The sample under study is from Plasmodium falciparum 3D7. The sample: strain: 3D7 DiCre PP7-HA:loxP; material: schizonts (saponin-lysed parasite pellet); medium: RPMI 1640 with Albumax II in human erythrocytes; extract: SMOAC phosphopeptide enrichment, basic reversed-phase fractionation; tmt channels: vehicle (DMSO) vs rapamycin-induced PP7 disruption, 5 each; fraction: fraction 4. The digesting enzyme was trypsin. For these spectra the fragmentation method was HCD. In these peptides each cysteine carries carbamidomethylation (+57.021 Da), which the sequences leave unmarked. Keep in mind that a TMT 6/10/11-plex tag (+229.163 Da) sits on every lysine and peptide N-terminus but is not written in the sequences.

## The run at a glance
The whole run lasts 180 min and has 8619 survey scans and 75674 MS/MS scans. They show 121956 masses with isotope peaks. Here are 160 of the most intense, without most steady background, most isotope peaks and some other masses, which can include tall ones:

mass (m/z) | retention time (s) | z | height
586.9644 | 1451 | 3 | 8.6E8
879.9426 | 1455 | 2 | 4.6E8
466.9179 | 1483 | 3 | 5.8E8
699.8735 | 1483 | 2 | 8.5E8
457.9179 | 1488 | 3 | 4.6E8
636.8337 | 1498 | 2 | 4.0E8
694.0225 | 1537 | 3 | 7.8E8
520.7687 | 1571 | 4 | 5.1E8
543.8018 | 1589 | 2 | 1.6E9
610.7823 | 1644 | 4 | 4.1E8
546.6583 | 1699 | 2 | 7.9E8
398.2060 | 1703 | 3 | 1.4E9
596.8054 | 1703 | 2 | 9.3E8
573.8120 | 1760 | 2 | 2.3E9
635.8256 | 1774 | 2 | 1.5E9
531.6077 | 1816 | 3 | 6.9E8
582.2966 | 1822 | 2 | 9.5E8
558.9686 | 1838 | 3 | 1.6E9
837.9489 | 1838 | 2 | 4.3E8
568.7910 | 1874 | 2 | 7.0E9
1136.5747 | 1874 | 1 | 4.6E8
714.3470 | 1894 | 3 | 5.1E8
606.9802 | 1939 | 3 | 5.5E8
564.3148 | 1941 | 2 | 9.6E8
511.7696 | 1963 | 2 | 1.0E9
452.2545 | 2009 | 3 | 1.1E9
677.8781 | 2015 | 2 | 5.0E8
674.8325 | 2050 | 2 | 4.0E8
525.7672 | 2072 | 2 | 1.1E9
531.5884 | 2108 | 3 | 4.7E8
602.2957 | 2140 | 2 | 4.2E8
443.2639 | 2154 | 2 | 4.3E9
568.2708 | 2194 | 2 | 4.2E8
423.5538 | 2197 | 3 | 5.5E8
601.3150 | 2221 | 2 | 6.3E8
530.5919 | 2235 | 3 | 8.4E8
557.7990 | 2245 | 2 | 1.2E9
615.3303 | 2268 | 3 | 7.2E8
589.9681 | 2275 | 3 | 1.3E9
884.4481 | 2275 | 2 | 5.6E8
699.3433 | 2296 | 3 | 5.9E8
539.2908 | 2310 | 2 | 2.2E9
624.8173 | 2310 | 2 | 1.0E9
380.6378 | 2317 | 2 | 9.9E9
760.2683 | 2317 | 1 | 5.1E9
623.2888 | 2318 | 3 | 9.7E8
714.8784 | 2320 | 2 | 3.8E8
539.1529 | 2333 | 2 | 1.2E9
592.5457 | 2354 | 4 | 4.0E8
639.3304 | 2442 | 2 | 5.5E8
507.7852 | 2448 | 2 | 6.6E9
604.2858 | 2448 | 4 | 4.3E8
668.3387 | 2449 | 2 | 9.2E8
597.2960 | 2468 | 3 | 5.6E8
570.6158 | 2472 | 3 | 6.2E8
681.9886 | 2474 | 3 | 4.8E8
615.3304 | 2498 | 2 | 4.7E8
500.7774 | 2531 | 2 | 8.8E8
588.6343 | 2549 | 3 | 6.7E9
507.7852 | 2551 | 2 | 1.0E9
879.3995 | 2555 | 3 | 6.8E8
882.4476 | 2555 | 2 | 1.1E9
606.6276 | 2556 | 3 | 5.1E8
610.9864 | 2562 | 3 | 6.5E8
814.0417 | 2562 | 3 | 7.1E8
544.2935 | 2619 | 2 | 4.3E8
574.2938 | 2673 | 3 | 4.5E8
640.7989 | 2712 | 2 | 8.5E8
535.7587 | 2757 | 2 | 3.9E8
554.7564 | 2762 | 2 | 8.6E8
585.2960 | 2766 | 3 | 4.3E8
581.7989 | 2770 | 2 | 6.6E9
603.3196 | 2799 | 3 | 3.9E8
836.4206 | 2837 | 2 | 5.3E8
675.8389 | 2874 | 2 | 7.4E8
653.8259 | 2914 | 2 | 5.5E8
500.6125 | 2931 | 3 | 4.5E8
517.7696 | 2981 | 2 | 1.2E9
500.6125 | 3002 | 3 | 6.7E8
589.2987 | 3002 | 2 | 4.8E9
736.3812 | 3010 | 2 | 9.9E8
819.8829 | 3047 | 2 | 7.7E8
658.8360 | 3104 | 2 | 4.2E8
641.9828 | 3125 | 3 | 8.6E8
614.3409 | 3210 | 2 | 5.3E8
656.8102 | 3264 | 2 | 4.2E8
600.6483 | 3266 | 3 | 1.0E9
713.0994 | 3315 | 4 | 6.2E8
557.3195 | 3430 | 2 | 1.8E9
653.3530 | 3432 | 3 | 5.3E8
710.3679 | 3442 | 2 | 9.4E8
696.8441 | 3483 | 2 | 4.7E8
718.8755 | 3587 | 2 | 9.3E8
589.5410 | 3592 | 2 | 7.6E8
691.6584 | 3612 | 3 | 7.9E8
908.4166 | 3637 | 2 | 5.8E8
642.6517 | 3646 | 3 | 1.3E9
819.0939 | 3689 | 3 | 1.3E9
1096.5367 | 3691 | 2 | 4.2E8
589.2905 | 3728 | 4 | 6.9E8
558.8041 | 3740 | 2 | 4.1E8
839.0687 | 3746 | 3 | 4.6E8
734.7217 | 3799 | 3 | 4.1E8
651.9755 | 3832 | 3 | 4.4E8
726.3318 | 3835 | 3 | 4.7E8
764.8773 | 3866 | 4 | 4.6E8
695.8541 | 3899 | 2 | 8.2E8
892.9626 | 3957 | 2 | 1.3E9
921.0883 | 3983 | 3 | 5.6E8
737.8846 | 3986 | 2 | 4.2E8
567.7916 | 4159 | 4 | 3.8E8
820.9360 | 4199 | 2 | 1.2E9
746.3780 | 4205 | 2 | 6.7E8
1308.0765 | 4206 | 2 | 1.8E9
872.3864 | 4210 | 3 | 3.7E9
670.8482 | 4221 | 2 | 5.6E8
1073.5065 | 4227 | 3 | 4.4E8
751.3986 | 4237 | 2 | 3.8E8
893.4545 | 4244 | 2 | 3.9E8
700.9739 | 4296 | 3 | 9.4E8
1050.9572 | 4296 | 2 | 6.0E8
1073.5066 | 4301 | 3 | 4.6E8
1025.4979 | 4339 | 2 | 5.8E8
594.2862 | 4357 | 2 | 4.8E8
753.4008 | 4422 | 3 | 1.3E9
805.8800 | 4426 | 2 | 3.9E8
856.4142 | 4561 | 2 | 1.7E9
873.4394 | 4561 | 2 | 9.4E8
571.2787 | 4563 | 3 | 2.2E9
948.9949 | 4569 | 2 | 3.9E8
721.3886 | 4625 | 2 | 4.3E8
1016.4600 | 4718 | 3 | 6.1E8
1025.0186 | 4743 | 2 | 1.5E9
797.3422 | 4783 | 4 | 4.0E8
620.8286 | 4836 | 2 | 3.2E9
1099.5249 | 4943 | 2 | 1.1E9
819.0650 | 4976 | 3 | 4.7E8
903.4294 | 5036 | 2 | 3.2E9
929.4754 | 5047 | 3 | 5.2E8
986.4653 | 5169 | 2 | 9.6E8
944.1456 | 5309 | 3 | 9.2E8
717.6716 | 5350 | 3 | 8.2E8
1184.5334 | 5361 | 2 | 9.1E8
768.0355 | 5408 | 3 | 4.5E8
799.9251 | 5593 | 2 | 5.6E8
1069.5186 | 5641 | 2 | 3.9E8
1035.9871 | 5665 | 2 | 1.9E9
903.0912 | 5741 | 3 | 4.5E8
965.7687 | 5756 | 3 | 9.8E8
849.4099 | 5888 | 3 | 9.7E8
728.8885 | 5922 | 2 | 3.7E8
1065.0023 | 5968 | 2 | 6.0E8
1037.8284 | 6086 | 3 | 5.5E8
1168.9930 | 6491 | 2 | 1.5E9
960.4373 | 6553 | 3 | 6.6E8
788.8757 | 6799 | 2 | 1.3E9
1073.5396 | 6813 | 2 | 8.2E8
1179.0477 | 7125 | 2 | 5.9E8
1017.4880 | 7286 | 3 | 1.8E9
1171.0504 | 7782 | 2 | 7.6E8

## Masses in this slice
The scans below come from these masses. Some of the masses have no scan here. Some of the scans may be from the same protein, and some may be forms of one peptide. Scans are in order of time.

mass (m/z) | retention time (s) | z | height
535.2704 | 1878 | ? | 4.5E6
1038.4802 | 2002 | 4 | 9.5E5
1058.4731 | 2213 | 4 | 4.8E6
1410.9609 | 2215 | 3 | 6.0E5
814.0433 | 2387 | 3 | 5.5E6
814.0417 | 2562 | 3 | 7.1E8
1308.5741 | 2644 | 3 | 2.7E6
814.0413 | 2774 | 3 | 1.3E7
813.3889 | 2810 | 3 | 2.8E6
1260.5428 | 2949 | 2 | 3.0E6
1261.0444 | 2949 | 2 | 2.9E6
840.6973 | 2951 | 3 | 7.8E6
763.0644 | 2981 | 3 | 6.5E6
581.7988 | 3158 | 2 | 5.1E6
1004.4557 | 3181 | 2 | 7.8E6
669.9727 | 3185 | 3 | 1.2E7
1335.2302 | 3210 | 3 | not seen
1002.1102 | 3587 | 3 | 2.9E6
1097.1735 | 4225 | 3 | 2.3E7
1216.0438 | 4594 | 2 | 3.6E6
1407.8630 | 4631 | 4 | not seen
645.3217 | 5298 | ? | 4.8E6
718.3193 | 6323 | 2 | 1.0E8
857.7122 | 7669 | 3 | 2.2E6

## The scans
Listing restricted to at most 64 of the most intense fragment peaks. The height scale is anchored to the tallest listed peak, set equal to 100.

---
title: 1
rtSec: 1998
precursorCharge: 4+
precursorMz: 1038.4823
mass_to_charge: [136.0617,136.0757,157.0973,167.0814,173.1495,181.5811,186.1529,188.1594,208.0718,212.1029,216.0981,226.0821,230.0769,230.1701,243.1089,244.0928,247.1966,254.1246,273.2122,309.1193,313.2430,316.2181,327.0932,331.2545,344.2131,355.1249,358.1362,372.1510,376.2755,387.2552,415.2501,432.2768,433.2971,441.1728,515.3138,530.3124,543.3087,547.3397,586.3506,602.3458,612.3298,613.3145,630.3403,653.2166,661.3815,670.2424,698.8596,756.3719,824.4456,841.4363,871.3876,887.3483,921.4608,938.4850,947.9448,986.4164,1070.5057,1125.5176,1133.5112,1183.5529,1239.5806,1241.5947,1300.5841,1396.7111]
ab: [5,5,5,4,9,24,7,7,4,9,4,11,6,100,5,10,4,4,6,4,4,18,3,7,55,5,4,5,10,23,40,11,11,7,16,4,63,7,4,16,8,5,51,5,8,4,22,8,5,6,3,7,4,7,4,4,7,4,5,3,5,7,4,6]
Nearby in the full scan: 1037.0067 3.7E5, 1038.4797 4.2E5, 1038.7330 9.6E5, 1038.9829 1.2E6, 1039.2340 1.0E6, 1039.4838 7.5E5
Candidates:
* NAQSPNNDNDQNEVVGANEREDDSTNRNYNNGK, highly likely
From: Kelch domain-containing protein, putative (PF3D7_1468100, Q8IKF6)
Assigned peaks: 136.0757: Y immonium; 157.0973: int. VG; 212.1029: int. PN; 216.0981: int. QS; 230.0769: int. ND; 230.1701: whole tag; 243.1089: int. QN; 244.0928: int. DQ; 316.2181: a1; 344.2131: b1; 358.1362: int. NDQ; 372.1510: int. QNE; 376.2755: y1; 387.2552: a2; 415.2501: b2; 433.2971: y2; 441.1728: int. PNND; 515.3138: a3; 530.3124: y3-17; 543.3087: b3; 547.3397: y3; 602.3458: a4; 612.3298: b4-18; 613.3145: b4-17; 630.3403: b4; 661.3815: y4; 670.2424: int. PNNDND; 698.8596: y10^2; 756.3719: y11^2; 824.4456: y5; 841.4363: b6; 921.4608: y6-17; 938.4850: y6; 947.9448: y14-17^2; 1070.5057: b8; 1133.5112: y18-17^2; 1396.7111: y10

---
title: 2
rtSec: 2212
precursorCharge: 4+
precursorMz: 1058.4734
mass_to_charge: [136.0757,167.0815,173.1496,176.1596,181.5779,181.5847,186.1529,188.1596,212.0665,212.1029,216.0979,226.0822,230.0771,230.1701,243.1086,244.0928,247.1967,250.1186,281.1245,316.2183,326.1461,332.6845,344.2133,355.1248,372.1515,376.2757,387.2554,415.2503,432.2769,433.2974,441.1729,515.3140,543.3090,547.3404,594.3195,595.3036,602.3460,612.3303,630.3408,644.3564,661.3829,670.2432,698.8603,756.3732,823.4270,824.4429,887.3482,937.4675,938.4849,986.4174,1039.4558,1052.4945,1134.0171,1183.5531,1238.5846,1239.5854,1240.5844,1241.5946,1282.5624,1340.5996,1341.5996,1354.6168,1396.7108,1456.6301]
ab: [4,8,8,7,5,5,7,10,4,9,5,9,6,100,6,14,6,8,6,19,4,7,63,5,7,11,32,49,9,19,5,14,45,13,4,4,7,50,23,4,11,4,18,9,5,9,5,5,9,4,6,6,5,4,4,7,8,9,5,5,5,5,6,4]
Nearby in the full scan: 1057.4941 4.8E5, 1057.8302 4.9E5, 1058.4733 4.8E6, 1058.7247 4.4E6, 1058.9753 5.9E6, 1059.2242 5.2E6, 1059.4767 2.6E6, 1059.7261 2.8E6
Relative to scan 1, the neutral mass is about 79.96 Da heavier. The peaks in common include scan 1's y2, y3, y4, y5, y6, y10, y10^2 and y11^2.
Candidates:
* NAQS[+79.9663]PNNDNDQNEVVGANEREDDSTNRNYNNGK, highly likely
From: Kelch domain-containing protein, putative (PF3D7_1468100, Q8IKF6)
Assigned peaks: 136.0757: Y immonium; 212.1029: int. PN; 216.0979: int. TN; 230.0771: int. ND; 230.1701: whole tag; 243.1086: int. QN; 244.0928: int. DQ; 316.2183: a1; 326.1461: int. PNN; 344.2133: b1; 372.1515: int. QNE; 376.2757: y1; 387.2554: a2; 415.2503: b2; 433.2974: y2; 441.1729: int. PNND; 515.3140: a3; 543.3090: b3; 547.3404: y3; 612.3303: b4-98; 644.3564: y4-17; 661.3829: y4; 670.2432: int. PNNDND; 698.8603: y10^2; 756.3732: y11^2; 823.4270: b6-98; 824.4429: y5; 937.4675: b7-98; 938.4849: y6; 1052.4945: b8-98; 1396.7108: y10

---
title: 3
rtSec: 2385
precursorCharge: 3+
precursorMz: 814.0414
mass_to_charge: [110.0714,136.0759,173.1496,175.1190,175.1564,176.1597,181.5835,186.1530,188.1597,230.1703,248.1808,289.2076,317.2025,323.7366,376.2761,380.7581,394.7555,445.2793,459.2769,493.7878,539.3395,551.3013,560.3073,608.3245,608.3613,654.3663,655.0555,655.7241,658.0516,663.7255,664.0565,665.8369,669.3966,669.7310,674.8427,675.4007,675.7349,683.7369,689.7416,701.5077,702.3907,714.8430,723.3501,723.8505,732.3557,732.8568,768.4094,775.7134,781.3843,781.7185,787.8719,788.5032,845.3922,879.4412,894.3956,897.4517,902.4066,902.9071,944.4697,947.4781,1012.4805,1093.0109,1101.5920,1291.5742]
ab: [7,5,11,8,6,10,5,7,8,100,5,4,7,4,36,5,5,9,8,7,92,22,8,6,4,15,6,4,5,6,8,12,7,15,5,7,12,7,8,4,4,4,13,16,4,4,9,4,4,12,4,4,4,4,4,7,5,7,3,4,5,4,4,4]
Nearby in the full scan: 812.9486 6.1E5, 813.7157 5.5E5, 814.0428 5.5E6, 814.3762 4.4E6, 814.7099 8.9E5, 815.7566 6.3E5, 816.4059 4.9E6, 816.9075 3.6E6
Candidates:
* SKNES[+79.9663]DNDDENDYK, almost certain
From: Kelch domain-containing protein, putative (PF3D7_1468100, Q8IKF6)
Assigned peaks: 136.0759: Y immonium; 230.1703: whole tag; 289.2076: a1; 317.2025: b1; 376.2761: y1; 394.7555: b3^2; 459.2769: b4^2; 493.7878: b5-98^2; 539.3395: y2; 551.3013: b6-98^2; 608.3245: b7-98^2; 654.3663: y3; 665.8369: b8-98^2; 723.3501: b9-98^2; 723.8505: b9-98^2 13C; 768.4094: y4; 781.3843: precursor-98^3; 787.8719: b10-98^2; 788.5032: b3; 879.4412: y5-18; 897.4517: y5; 902.4066: b12-98^2; 902.9071: b12-98^2 13C; 1012.4805: y6; 1101.5920: b6-98

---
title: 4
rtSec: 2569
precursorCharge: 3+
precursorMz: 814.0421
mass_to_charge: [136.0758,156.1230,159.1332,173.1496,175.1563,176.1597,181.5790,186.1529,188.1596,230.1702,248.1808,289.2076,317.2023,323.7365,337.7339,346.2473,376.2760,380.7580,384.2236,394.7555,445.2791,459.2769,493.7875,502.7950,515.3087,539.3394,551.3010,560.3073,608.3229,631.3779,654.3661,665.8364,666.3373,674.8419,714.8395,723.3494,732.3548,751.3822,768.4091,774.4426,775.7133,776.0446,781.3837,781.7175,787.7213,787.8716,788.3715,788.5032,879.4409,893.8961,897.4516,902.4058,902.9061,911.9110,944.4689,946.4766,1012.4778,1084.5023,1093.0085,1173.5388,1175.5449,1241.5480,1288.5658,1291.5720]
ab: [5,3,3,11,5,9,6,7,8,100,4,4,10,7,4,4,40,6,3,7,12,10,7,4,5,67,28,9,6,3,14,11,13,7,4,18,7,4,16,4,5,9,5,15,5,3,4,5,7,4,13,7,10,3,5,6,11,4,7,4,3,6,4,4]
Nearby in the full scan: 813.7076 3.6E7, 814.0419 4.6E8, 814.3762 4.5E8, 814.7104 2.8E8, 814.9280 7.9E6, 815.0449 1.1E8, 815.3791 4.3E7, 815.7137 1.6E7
The same precursor as scan 3, but 3 min later. Recurring here: that scan's b3^2, b4^2, y1, y2, y3, y4, y5 and y6.
Candidates:
* SKNES[+79.9663]DNDDENDYK, almost certain
From: Kelch domain-containing protein, putative (PF3D7_1468100, Q8IKF6)
Assigned peaks: 136.0758: Y immonium; 230.1702: whole tag; 289.2076: a1; 317.2023: b1; 337.7339: b2^2; 376.2760: y1; 394.7555: b3^2; 459.2769: b4^2; 493.7875: b5-98^2; 539.3394: y2; 551.3010: b6-98^2; 608.3229: b7-98^2; 654.3661: y3; 665.8364: b8-98^2; 666.3373: b8-98^2 13C; 723.3494: b9-98^2; 751.3822: y4-17; 768.4091: y4; 781.3837: precursor-98^3; 787.8716: b10-98^2; 788.3715: b10-98^2 13C; 788.5032: b3; 879.4409: y5-18; 897.4516: y5; 902.4058: b12-98^2; 902.9061: b12-98^2 13C; 1012.4778: y6; 1241.5480: y8

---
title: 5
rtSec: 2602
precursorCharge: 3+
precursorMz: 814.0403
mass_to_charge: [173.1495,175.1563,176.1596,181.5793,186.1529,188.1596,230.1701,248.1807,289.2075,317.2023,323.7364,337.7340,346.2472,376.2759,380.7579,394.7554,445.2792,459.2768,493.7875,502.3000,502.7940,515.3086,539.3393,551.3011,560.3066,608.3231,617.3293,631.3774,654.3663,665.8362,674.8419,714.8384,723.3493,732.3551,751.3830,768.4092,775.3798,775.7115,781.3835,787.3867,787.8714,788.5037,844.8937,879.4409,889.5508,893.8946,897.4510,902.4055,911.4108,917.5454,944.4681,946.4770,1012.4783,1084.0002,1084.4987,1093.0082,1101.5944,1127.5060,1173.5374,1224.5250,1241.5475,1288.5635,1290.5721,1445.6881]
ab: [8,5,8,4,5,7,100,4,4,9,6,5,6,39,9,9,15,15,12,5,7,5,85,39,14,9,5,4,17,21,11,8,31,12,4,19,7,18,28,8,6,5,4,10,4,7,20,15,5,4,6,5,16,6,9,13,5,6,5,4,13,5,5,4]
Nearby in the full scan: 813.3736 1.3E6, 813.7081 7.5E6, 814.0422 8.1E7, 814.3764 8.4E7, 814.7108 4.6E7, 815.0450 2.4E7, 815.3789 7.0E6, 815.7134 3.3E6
Same precursor as scan 3, but 4 min later. Shared peaks include that scan's b3^2, b4^2, y1, y2, y3, y4, y5 and y6.
Candidates:
* SKNES[+79.9663]DNDDENDYK, almost certain
From: Kelch domain-containing protein, putative (PF3D7_1468100, Q8IKF6)
Assigned peaks: 230.1701: whole tag; 289.2075: a1; 317.2023: b1; 337.7340: b2^2; 376.2759: y1; 394.7554: b3^2; 459.2768: b4^2; 493.7875: b5-98^2; 539.3393: y2; 551.3011: b6-98^2; 608.3231: b7-98^2; 654.3663: y3; 665.8362: b8-98^2; 723.3493: b9-98^2; 751.3830: y4-17; 768.4092: y4; 781.3835: precursor-98^3; 787.8714: b10-98^2; 788.5037: b3; 844.8937: b11-98^2; 879.4409: y5-18; 889.5508: a4; 897.4510: y5; 902.4055: b12-98^2; 917.5454: b4; 1012.4783: y6; 1101.5944: b6-98; 1127.5060: y7; 1224.5250: y8-17; 1241.5475: y8; 1445.6881: b9-98

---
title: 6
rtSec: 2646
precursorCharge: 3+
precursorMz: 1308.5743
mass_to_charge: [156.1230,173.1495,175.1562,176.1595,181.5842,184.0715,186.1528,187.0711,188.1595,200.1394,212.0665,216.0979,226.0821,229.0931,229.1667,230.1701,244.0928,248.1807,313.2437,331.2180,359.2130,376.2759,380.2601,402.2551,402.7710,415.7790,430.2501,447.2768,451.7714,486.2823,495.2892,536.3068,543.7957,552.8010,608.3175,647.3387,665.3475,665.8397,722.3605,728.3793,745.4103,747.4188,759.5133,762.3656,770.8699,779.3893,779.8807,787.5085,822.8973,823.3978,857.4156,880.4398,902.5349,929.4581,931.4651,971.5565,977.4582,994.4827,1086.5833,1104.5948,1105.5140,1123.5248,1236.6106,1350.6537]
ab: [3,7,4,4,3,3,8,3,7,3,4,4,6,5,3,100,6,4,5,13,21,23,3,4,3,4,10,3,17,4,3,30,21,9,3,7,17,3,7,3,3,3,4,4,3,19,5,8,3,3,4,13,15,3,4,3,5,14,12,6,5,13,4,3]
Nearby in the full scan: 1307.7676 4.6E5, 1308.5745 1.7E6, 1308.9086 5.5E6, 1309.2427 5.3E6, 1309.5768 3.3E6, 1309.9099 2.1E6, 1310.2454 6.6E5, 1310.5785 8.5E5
Candidates:
* EAKDS[+79.9663]DENNNSSSNNNGEENIENTNECK, more likely than not
* EAKDSDENNNS[+79.9663]SSNNNGEENIENTNECK, less likely
Positional isomers that this scan does not fully resolve.
From: Kelch domain-containing protein, putative (PF3D7_1468100, Q8IKF6)
Assigned peaks (top candidate): 187.0711: int. GE; 216.0979: int. NT; 226.0821: int. EN-18; 229.0931: int. NN; 230.1701: whole tag; 244.0928: int. EN; 331.2180: a1; 359.2130: b1; 376.2759: y1; 402.2551: a2; 430.2501: b2; 451.7714: b4^2; 486.2823: b5-98^2; 536.3068: y2; 543.7957: b6-98^2; 608.3175: b7-98^2; 647.3387: y3-18; 665.3475: y3; 722.3605: b9-98^2; 759.5133: a3; 762.3656: y4-17; 779.3893: y4; 787.5085: b3; 822.8973: b11-98^2; 823.3978: b11-98^2 13C; 880.4398: y5; 902.5349: b4; 971.5565: b5-98; 977.4582: y6-17; 994.4827: y6; 1086.5833: b6-98; 1105.5140: y7-18; 1123.5248: y7; 1236.6106: y8; 1350.6537: y9

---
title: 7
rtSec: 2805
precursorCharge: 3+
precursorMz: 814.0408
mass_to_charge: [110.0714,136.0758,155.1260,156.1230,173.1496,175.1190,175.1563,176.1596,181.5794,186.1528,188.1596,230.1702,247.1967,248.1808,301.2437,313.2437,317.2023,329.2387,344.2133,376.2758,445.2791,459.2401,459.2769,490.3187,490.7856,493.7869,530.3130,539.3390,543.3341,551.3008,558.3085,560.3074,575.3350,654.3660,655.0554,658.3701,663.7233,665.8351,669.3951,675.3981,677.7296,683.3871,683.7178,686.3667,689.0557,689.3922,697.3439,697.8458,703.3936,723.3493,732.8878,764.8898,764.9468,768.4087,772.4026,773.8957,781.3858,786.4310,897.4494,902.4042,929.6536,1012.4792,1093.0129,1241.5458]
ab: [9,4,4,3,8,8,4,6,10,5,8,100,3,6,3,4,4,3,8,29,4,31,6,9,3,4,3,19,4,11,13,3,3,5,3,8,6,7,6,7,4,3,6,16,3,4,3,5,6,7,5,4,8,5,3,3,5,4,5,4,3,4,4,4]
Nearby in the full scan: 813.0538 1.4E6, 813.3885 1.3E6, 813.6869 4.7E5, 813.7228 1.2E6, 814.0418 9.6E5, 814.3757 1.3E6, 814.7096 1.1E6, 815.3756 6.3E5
The same precursor as scan 5, but 3 min later. Recurring here: that scan's b4^2, y1, y2, y3, y4, y5, y6 and y8.
Candidates:
* SKNES[+79.9663]DNDDENDYK, almost certain
From: Kelch domain-containing protein, putative (PF3D7_1468100, Q8IKF6)
Assigned peaks: 136.0758: Y immonium; 230.1702: whole tag; 317.2023: b1; 376.2758: y1; 459.2769: b4^2; 493.7869: b5-98^2; 539.3390: y2; 551.3008: b6-98^2; 654.3660: y3; 665.8351: b8-98^2; 723.3493: b9-98^2; 768.4087: y4; 781.3858: precursor-98^3; 897.4494: y5; 902.4042: b12-98^2; 1012.4792: y6; 1241.5458: y8

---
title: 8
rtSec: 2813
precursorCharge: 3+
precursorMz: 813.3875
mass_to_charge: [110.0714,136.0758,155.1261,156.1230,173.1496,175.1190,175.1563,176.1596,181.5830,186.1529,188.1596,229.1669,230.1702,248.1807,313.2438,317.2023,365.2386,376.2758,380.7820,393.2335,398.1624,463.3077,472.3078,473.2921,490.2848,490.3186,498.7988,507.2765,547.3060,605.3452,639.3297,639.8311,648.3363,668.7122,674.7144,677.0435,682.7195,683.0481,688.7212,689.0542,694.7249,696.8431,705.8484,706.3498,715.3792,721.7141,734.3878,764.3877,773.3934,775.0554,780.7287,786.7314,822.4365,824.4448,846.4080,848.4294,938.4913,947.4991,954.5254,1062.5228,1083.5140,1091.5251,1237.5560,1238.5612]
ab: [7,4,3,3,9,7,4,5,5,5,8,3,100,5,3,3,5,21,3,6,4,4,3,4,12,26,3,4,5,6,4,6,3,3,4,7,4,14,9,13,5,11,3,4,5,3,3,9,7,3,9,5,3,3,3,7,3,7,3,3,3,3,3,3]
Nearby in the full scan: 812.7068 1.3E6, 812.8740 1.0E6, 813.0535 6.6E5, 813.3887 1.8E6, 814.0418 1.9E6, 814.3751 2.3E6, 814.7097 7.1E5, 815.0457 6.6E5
Candidates:
* YNKN[+0.9840]NS[+79.9663]DDVNEDNK with an M+1 precursor, more likely than not
* YNKNN[+0.9840]S[+79.9663]DDVNEDNK with an M+1 precursor, less likely
From: Kelch domain-containing protein, putative (PF3D7_1468100, Q8IKF6)
Assigned peaks (top candidate): 136.0758: Y immonium; 230.1702: whole tag; 365.2386: a1; 376.2758: y1; 393.2335: b1; 472.3078: y2-18; 473.2921: y2-17; 490.2848: b4^2; 490.3186: y2; 507.2765: b2; 547.3060: b5^2; 605.3452: y3; 639.3297: b7-98^2; 639.8311: b7-98^2 13C; 696.8431: b8-98^2; 734.3878: y4; 848.4294: y5; 947.4991: y6; 1062.5228: y7

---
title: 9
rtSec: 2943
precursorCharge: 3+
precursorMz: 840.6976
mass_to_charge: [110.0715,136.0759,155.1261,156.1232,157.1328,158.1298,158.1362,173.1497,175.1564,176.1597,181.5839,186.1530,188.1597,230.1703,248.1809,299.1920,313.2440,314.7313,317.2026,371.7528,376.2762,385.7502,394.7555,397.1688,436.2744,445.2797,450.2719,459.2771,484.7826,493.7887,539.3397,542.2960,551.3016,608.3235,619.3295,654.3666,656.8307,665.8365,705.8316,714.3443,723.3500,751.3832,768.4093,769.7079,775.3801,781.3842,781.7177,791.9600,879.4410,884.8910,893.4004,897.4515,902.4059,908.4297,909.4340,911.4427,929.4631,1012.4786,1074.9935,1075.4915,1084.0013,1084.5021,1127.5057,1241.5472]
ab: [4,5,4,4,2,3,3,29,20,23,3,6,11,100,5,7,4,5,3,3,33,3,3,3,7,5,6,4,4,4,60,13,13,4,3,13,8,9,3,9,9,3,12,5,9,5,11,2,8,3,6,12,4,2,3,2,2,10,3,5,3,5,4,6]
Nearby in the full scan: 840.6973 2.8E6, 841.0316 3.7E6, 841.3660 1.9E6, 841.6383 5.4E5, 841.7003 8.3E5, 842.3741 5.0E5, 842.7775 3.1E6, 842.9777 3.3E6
Compared with scan 4, this peptide measures about 79.97 Da heavier. Recurring here: scan 4's y1, y2, y3, y4, y5, y6 and y8. Moved by the same mass: scan 4's b1 to 397.1688.
Candidates:
* S[+79.9663]KNES[+79.9663]DNDDENDYK, almost certain
From: Kelch domain-containing protein, putative (PF3D7_1468100, Q8IKF6)
Assigned peaks: 136.0759: Y immonium; 230.1703: whole tag; 376.2762: y1; 385.7502: b3-98^2; 397.1688: b1; 450.2719: b4-98^2; 539.3397: y2; 654.3666: y3; 751.3832: y4-17; 768.4093: y4; 879.4410: y5-18; 897.4515: y5; 1012.4786: y6; 1127.5057: y7; 1241.5472: y8

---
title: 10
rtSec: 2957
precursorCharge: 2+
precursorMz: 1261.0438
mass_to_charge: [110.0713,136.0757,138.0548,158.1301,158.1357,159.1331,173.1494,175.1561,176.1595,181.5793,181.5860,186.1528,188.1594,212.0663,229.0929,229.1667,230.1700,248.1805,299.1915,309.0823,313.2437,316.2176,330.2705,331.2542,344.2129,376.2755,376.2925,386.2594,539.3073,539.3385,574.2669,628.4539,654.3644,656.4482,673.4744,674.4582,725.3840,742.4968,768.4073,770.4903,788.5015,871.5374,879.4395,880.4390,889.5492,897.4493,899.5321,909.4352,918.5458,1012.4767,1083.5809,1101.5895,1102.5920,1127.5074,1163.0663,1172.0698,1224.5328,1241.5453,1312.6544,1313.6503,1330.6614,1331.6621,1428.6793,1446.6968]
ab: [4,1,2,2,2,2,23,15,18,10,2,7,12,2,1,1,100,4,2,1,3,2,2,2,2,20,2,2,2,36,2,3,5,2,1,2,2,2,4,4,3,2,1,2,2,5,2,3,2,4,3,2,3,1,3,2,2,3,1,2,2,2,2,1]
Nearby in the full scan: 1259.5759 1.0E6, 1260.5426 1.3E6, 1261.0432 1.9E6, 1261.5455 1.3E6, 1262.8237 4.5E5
Candidates:
* S[+79.9663]KNES[+79.9663]DNDDENDYK with an M+1 precursor, almost certain
From: Kelch domain-containing protein, putative (PF3D7_1468100, Q8IKF6)
Assigned peaks: 136.0757: Y immonium; 230.1700: whole tag; 376.2755: y1; 539.3385: y2; 654.3644: y3; 656.4482: b2-98; 768.4073: y4; 770.4903: b3-98; 879.4395: y5-18; 880.4390: y5-18 13C; 897.4493: y5; 899.5321: b4-98; 1012.4767: y6; 1127.5074: y7; 1241.5453: y8

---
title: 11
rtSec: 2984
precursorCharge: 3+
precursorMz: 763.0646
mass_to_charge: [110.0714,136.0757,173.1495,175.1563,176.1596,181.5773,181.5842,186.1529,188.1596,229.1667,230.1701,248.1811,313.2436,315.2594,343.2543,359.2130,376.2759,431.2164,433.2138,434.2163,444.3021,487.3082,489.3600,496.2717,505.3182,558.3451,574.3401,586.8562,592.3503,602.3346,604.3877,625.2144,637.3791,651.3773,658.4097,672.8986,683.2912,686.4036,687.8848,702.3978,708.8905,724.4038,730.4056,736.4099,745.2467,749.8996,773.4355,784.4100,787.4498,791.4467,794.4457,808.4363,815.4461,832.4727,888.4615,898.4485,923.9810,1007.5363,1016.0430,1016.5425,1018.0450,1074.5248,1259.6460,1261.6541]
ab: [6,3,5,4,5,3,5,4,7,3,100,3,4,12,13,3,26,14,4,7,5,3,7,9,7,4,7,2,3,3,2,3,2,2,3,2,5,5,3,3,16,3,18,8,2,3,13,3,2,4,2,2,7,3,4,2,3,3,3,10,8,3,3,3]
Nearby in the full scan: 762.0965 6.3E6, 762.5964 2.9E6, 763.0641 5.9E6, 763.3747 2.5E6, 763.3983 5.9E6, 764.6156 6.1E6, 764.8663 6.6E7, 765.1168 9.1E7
Candidates:
* ITNQEKEN[+0.9840]AQS[+79.9663]EK, highly likely
From: Kelch domain-containing protein, putative (PF3D7_1468100, Q8IKF6)
Assigned peaks: 230.1701: whole tag; 315.2594: a1; 343.2543: b1; 376.2759: y1; 444.3021: b2; 487.3082: y2-18; 505.3182: y2; 558.3451: b3; 574.3401: y3-98; 586.8562: b6^2; 602.3346: int. KEN[+0.9840]; 651.3773: b7^2; 658.4097: a4; 686.4036: b4; 687.8848: y8-98^2; 702.3978: y4-98; 708.8905: b8^2; 730.4056: precursor-98^3; 773.4355: y5-98; 787.4498: a5; 808.4363: b10^2; 815.4461: b5; 888.4615: y6-98; 923.9810: y12-98^2

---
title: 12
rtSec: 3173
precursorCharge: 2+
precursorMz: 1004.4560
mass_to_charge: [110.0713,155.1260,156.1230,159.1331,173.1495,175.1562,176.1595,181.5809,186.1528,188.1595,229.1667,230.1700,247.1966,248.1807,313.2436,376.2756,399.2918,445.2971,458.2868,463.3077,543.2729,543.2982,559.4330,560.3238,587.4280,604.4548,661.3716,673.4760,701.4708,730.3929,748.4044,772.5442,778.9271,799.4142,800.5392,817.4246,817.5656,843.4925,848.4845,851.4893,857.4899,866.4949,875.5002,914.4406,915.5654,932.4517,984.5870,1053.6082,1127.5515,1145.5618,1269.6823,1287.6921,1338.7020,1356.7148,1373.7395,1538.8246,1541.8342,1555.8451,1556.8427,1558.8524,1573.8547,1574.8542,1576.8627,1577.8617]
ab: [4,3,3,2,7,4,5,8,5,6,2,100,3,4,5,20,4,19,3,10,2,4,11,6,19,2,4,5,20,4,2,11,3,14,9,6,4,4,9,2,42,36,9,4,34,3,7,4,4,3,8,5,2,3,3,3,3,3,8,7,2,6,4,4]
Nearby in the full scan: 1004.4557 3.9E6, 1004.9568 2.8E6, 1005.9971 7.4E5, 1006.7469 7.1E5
Candidates:
* KNVDS[+79.9663]S[+79.9663]TDS[+79.9663]K, highly likely
From: Kelch domain-containing protein, putative (PF3D7_1468100, Q8IKF6)
Assigned peaks: 230.1700: whole tag; 376.2756: y1; 445.2971: y2-98; 543.2729: y2; 559.4330: a1; 560.3238: y3-98; 587.4280: b1; 661.3716: y4-98; 673.4760: a2; 701.4708: b2; 772.5442: a3; 800.5392: b3; 915.5654: b4; 984.5870: b5-98

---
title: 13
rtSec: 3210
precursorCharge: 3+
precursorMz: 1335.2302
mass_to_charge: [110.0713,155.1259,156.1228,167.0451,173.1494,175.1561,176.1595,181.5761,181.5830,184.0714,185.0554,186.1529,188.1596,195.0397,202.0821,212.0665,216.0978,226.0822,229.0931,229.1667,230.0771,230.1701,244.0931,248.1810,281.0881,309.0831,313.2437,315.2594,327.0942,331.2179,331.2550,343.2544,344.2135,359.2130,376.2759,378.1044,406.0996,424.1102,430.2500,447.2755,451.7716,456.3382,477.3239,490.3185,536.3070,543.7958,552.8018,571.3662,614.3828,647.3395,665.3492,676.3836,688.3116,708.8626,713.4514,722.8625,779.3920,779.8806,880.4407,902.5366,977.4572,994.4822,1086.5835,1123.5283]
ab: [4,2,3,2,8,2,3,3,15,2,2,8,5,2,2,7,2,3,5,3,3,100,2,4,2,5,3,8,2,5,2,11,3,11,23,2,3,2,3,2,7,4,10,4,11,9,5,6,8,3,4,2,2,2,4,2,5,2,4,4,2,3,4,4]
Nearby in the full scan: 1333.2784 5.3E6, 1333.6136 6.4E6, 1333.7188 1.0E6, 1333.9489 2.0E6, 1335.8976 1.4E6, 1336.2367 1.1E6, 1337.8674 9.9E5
Candidates:
* EAKDS[+79.9663]DENNNS[+79.9663]SSNNNGEENIENTNECK, less likely
* EAKDS[+79.9663]DENNNSSS[+79.9663]NNNGEENIENTNECK, less likely
* EAKDS[+79.9663]DENNNSS[+79.9663]SNNNGEENIENTNECK, less likely
* EAKDSDENNNSS[+79.9663]S[+79.9663]NNNGEENIENTNECK, less likely
Positional isomers that this scan does not fully resolve.
From: Kelch domain-containing protein, putative (PF3D7_1468100, Q8IKF6), if the peptide is right
Assigned peaks (top candidate): 230.1701: whole tag; 331.2179: a1; 359.2130: b1; 376.2759: y1; 430.2500: b2; 451.7716: b4^2; 536.3070: y2; 543.7958: b6-98^2; 647.3395: y3-18; 665.3492: y3; 779.3920: y4; 880.4407: y5; 902.5366: b4; 977.4572: y6-17; 994.4822: y6; 1086.5835: b6-98; 1123.5283: y7

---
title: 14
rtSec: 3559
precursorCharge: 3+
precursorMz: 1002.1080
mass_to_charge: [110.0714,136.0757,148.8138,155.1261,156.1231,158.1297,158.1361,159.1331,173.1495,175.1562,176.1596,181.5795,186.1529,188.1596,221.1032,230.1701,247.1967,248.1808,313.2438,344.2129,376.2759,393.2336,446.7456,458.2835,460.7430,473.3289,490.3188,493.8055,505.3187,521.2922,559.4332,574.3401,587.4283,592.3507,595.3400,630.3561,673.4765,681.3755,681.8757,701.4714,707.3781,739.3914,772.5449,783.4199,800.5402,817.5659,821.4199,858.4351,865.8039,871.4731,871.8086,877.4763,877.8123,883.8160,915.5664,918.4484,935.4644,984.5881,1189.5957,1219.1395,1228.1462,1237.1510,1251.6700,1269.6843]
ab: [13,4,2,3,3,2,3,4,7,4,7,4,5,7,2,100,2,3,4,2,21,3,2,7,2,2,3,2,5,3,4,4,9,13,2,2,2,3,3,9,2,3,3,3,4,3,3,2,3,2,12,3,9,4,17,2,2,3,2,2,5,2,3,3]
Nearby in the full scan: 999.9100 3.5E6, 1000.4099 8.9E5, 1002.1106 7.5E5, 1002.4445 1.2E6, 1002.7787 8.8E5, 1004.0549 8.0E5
Against scan 12, the neutral mass is about 996.40 Da heavier. Shared peaks include scan 12's b1, b2, b3, b4 and y1.
Candidates:
* KNVDS[+79.9663]S[+79.9663]T[+79.9663]DS[+79.9663]KNNDSEK, almost certain
From: Kelch domain-containing protein, putative (PF3D7_1468100, Q8IKF6)
Assigned peaks: 230.1701: whole tag; 376.2759: y1; 458.2835: b4^2; 505.3187: y2; 559.4332: a1; 574.3401: y3-18; 587.4283: b1; 592.3507: y3; 673.4765: a2; 681.3755: y8-98^2; 681.8757: y8-98^2 13C; 701.4714: b2; 707.3781: y4; 772.5449: a3; 800.5402: b3; 821.4199: y5; 915.5664: b4; 935.4644: y6; 984.5881: b5-98

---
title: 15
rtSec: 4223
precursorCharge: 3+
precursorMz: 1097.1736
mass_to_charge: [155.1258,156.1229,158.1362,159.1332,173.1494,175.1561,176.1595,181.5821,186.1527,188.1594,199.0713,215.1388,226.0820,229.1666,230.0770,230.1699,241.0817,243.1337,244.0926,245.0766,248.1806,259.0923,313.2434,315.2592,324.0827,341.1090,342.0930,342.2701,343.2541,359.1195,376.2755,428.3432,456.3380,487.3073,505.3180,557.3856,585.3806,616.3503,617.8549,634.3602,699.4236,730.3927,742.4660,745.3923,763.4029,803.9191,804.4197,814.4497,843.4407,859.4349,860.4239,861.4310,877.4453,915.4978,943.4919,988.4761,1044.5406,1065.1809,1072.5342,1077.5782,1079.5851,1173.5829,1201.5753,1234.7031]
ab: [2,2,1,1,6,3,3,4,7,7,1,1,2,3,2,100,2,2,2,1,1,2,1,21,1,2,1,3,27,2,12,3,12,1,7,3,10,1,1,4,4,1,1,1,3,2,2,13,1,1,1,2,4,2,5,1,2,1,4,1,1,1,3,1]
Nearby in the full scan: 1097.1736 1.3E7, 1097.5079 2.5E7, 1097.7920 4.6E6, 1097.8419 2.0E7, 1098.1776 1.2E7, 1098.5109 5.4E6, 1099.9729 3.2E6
Candidates:
* ILENDEEEAT[+79.9663]DDNEEKNEEEK, almost certain
From: Kelch domain-containing protein, putative (PF3D7_1468100, Q8IKF6)
Assigned peaks: 215.1388: int. LE-28; 226.0820: int. EN-18; 230.0770: int. ND; 230.1699: whole tag; 241.0817: int. EE-18; 243.1337: int. LE; 244.0926: int. EN; 245.0766: int. DE; 259.0923: int. EE; 315.2592: a1; 341.1090: int. END-18; 343.2541: b1; 359.1195: int. END; 376.2755: y1; 428.3432: a2; 456.3380: b2; 487.3073: y2-18; 505.3180: y2; 557.3856: a3; 585.3806: b3; 616.3503: y3-18; 617.8549: y6^2; 634.3602: y3; 699.4236: b4; 730.3927: int. NEEK; 745.3923: y4-18; 763.4029: y4; 803.9191: y9^2; 804.4197: y9^2 13C; 814.4497: b5; 859.4349: y5-18; 860.4239: y5-17; 861.4310: y10^2; 877.4453: y5; 915.4978: a6; 943.4919: b6; 1044.5406: a7; 1072.5342: b7; 1173.5829: a8; 1201.5753: b8; 1234.7031: y6

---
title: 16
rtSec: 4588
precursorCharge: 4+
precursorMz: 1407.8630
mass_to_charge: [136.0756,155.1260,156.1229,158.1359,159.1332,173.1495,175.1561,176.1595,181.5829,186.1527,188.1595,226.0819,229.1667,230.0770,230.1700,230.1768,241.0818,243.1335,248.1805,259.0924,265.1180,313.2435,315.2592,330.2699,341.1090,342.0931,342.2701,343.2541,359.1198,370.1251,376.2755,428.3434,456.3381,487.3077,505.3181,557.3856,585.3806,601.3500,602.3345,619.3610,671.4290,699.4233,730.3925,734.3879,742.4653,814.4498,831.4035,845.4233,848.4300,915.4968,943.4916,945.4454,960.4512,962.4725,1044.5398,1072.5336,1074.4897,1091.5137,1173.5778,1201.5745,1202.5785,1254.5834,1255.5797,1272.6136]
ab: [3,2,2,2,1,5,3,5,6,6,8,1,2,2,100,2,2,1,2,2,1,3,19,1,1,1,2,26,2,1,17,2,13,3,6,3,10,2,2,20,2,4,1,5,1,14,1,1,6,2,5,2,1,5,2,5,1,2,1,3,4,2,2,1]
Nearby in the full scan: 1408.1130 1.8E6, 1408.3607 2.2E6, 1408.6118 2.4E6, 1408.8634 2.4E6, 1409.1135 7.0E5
Relative to scan 15, this peptide measures about 2338.92 Da heavier. Recurring here: that scan's b3, b4, b5, b6, b7, b8, y1 and y2.
Candidates:
* ILENDEEEAT[+79.9663]DDNEEKNEEEKNDDNEEEEEYENNDNEK, highly likely
From: Kelch domain-containing protein, putative (PF3D7_1468100, Q8IKF6)
Assigned peaks: 136.0756: Y immonium; 230.0770: int. ND; 230.1700: whole tag; 241.0818: int. EE-18; 243.1335: int. LE; 259.0924: int. EE; 315.2592: a1; 341.1090: int. END-18; 343.2541: b1; 359.1198: int. END; 376.2755: y1; 428.3434: a2; 456.3381: b2; 487.3077: y2-18; 505.3181: y2; 557.3856: a3; 585.3806: b3; 601.3500: y3-18; 602.3345: y3-17; 619.3610: y3; 671.4290: a4; 699.4233: b4; 730.3925: int. NEEK; 734.3879: y4; 814.4498: b5; 831.4035: y5-17; 848.4300: y5; 915.4968: a6; 943.4916: b6; 945.4454: y6-17; 962.4725: y6; 1044.5398: a7; 1072.5336: b7; 1074.4897: y7-17; 1091.5137: y7; 1173.5778: a8; 1201.5745: b8; 1202.5785: b8 13C; 1254.5834: y8; 1255.5797: b9-17; 1272.6136: b9

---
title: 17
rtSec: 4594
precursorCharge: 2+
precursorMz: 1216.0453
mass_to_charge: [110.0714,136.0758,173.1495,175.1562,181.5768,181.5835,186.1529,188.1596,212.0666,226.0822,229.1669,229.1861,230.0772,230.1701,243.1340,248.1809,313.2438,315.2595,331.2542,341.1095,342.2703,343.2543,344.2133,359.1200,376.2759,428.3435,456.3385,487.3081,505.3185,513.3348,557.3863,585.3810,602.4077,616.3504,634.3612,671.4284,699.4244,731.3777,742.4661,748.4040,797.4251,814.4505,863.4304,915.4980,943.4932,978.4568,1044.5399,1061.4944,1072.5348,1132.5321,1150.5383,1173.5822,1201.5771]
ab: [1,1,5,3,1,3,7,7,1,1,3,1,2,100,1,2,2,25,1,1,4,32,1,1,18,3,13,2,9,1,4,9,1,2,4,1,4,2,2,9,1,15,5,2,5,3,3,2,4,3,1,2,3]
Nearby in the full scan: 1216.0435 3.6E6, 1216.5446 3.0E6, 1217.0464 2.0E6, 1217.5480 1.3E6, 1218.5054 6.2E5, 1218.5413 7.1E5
Compared with scan 15, this peptide measures about 858.42 Da lighter. Recurring here: scan 15's b4, b5, b6, b7, b8, y1, y2 and y3.
Candidates:
* ILENDEEEAT[+79.9663]DDNEEK, almost certain
From: Kelch domain-containing protein, putative (PF3D7_1468100, Q8IKF6)
Assigned peaks: 230.0772: int. ND; 230.1701: whole tag; 243.1340: int. LE; 315.2595: a1; 341.1095: int. END-18; 343.2543: b1; 359.1200: int. END; 376.2759: y1; 428.3435: a2; 456.3385: b2; 487.3081: y2-18; 505.3185: y2; 557.3863: a3; 585.3810: b3; 616.3504: y3-18; 634.3612: y3; 671.4284: a4; 699.4244: b4; 731.3777: y4-17; 748.4040: y4; 797.4251: b5-17; 814.4505: b5; 863.4304: y5; 915.4980: a6; 943.4932: b6; 978.4568: y6; 1044.5399: a7; 1061.4944: y7-98; 1072.5348: b7; 1132.5321: y8-98; 1173.5822: a8; 1201.5771: b8

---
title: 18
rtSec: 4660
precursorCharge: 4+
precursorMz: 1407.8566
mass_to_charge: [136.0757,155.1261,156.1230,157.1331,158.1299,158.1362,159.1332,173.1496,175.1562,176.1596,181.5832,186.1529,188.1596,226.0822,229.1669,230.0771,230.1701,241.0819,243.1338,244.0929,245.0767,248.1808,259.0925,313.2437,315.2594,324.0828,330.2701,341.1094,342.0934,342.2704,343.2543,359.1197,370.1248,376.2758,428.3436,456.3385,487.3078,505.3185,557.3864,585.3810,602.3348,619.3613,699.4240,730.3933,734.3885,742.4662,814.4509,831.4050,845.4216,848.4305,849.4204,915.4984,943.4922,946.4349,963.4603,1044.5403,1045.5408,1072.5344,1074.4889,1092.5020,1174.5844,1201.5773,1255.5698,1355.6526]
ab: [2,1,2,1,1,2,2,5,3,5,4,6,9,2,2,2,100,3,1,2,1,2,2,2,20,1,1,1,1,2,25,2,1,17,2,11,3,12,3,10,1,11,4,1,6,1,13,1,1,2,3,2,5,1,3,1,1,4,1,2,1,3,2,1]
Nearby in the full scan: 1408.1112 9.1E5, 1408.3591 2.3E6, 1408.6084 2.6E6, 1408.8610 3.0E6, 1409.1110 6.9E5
The same precursor as scan 16. Shared peaks include scan 16's b6, b7, b8, y1, y2, y3, y4 and y5.
Candidates:
* ILENDEEEAT[+79.9663]DDNEEKNEEEKNDDNEEEEEYENNDNEK, more likely than not
* ILENDEEEATDDNEEKNEEEKNDDNEEEEEY[+79.9663]ENNDNEK, less likely
Positional isomers that this scan does not fully resolve.
From: Kelch domain-containing protein, putative (PF3D7_1468100, Q8IKF6)
Assigned peaks (top candidate): 136.0757: Y immonium; 226.0822: int. EN-18; 230.0771: int. ND; 230.1701: whole tag; 241.0819: int. EE-18; 243.1338: int. LE; 244.0929: int. EN; 245.0767: int. DE; 259.0925: int. EE; 315.2594: a1; 341.1094: int. END-18; 343.2543: b1; 359.1197: int. END; 376.2758: y1; 428.3436: a2; 456.3385: b2; 487.3078: y2-18; 505.3185: y2; 557.3864: a3; 585.3810: b3; 602.3348: y3-17; 619.3613: y3; 699.4240: b4; 730.3933: int. NEEK; 734.3885: y4; 814.4509: b5; 831.4050: y5-17; 848.4305: y5; 915.4984: a6; 943.4922: b6; 1044.5403: a7; 1045.5408: a7 13C; 1072.5344: b7; 1074.4889: y7-17; 1201.5773: b8; 1355.6526: b10-98

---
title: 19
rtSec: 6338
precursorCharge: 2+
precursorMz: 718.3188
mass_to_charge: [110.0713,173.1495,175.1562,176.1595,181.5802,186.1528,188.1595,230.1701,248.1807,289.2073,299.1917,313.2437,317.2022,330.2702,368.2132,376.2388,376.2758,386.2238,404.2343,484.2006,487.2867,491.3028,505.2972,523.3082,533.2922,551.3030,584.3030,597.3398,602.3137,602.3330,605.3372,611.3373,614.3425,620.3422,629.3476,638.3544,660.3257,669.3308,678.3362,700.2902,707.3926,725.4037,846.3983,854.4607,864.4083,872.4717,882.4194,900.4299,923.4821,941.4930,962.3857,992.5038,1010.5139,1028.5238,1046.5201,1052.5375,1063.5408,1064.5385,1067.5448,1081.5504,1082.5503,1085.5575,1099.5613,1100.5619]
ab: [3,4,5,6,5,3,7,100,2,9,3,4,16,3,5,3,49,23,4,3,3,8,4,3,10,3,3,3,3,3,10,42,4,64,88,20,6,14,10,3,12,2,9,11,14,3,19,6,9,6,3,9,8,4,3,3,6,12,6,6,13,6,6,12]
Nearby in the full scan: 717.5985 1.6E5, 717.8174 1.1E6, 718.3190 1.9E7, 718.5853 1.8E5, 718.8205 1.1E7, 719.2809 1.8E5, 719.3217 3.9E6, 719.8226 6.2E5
Candidates:
* SS[+79.9663]FS[+79.9663]FDK, more likely than not
* S[+79.9663]SFS[+79.9663]FDK, less likely
Positional isomers that this scan does not fully resolve.
From: Kelch domain-containing protein, putative (PF3D7_1468100, Q8IKF6)
Assigned peaks (top candidate): 230.1701: whole tag; 289.2073: a1; 317.2022: b1; 376.2758: y1; 386.2238: b2-98; 484.2006: b2; 491.3028: y2; 533.2922: b3-98; 669.3308: precursor-98^2; 700.2902: b4-98; 707.3926: y4-98; 854.4607: y5-98; 962.3857: b6-98

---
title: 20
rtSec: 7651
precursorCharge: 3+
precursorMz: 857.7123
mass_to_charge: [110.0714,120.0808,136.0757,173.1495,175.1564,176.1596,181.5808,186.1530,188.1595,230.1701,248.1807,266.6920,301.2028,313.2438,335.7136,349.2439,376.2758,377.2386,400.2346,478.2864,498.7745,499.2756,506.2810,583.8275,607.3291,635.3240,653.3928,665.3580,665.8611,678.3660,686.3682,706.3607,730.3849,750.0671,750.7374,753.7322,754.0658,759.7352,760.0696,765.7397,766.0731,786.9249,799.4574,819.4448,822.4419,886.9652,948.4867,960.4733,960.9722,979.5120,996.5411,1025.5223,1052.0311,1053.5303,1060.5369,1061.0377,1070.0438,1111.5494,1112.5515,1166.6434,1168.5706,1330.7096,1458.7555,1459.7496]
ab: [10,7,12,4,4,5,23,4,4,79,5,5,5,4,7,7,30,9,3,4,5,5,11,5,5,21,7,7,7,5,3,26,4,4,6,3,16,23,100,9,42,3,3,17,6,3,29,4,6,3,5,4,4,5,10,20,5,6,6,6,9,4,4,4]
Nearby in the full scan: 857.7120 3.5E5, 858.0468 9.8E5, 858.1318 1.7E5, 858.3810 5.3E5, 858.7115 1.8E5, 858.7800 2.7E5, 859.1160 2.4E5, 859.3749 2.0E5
Candidates:
* FEEALEYGIS[+79.9663]QES[+79.9663]S[+79.9663]RK, highly likely
From: Kelch domain-containing protein, putative (PF3D7_1468100, Q8IKF6)
Assigned peaks: 120.0808: F immonium; 136.0757: Y immonium; 230.1701: whole tag; 266.6920: y2^2; 301.2028: y3-98^2; 349.2439: a1; 376.2758: y1; 377.2386: b1; 478.2864: a2; 506.2810: b2; 607.3291: a3; 635.3240: b3; 678.3660: a4; 706.3607: b4; 819.4448: b5; 948.4867: b6; 1111.5494: b7; 1112.5515: b7 13C; 1168.5706: b8

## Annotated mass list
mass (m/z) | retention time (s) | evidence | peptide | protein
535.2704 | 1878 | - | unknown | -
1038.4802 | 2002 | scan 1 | NAQSPNNDNDQNEVVGANEREDDSTNRNYNNGK | Kelch domain-containing protein, putative (Q8IKF6)
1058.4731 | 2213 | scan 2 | NAQS[+79.9663]PNNDNDQNEVVGANEREDDSTNRNYNNGK | Kelch domain-containing protein, putative (Q8IKF6)
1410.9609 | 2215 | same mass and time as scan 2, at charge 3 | NAQS[+79.9663]PNNDNDQNEVVGANEREDDSTNRNYNNGK | Kelch domain-containing protein, putative (Q8IKF6)
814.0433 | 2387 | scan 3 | SKNES[+79.9663]DNDDENDYK | Kelch domain-containing protein, putative (Q8IKF6)
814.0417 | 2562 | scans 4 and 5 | SKNES[+79.9663]DNDDENDYK | Kelch domain-containing protein, putative (Q8IKF6)
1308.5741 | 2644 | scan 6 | EAKDS[+79.9663]DENNNSSSNNNGEENIENTNECK (site uncertain) | Kelch domain-containing protein, putative (Q8IKF6)
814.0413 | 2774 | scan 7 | SKNES[+79.9663]DNDDENDYK | Kelch domain-containing protein, putative (Q8IKF6)
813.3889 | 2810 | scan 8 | YNKN[+0.9840]NS[+79.9663]DDVNEDNK with an M+1 precursor (uncertain) | Kelch domain-containing protein, putative (Q8IKF6)
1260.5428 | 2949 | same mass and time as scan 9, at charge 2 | S[+79.9663]KNES[+79.9663]DNDDENDYK | Kelch domain-containing protein, putative (Q8IKF6)
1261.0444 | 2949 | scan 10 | S[+79.9663]KNES[+79.9663]DNDDENDYK with an M+1 precursor | Kelch domain-containing protein, putative (Q8IKF6)
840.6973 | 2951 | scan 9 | S[+79.9663]KNES[+79.9663]DNDDENDYK | Kelch domain-containing protein, putative (Q8IKF6)
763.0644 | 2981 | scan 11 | ITNQEKEN[+0.9840]AQS[+79.9663]EK | Kelch domain-containing protein, putative (Q8IKF6)
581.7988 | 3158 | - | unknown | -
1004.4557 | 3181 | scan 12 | KNVDS[+79.9663]S[+79.9663]TDS[+79.9663]K | Kelch domain-containing protein, putative (Q8IKF6)
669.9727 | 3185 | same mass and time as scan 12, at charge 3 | KNVDS[+79.9663]S[+79.9663]TDS[+79.9663]K | Kelch domain-containing protein, putative (Q8IKF6)
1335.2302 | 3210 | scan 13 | EAKDS[+79.9663]DENNNS[+79.9663]SSNNNGEENIENTNECK (only a guess) | Kelch domain-containing protein, putative (Q8IKF6), if the peptide is right
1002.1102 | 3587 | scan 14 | KNVDS[+79.9663]S[+79.9663]T[+79.9663]DS[+79.9663]KNNDSEK | Kelch domain-containing protein, putative (Q8IKF6)
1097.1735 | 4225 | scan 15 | ILENDEEEAT[+79.9663]DDNEEKNEEEK | Kelch domain-containing protein, putative (Q8IKF6)
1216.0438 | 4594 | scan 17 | ILENDEEEAT[+79.9663]DDNEEK | Kelch domain-containing protein, putative (Q8IKF6)
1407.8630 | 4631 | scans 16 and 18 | ILENDEEEAT[+79.9663]DDNEEKNEEEKNDDNEEEEEYENNDNEK | Kelch domain-containing protein, putative (Q8IKF6)
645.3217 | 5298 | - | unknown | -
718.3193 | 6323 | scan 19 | SS[+79.9663]FS[+79.9663]FDK (site uncertain) | Kelch domain-containing protein, putative (Q8IKF6)
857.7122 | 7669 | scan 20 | FEEALEYGIS[+79.9663]QES[+79.9663]S[+79.9663]RK | Kelch domain-containing protein, putative (Q8IKF6)

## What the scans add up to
- Scans 1, 2, 3, 4, 5, 6, 7, 8, 9, 10, 11, 12, 14, 15, 16, 17, 18, 19 and 20: 12 peptides of Kelch domain-containing protein, putative (PF3D7_1468100, Q8IKF6). These scans cover residues 1965-1980, 2119-2146, 2180-2195, 2390-2423, 2429-2461 and 2496-2547 of its 2558 residues. Scan 13 may belong here too.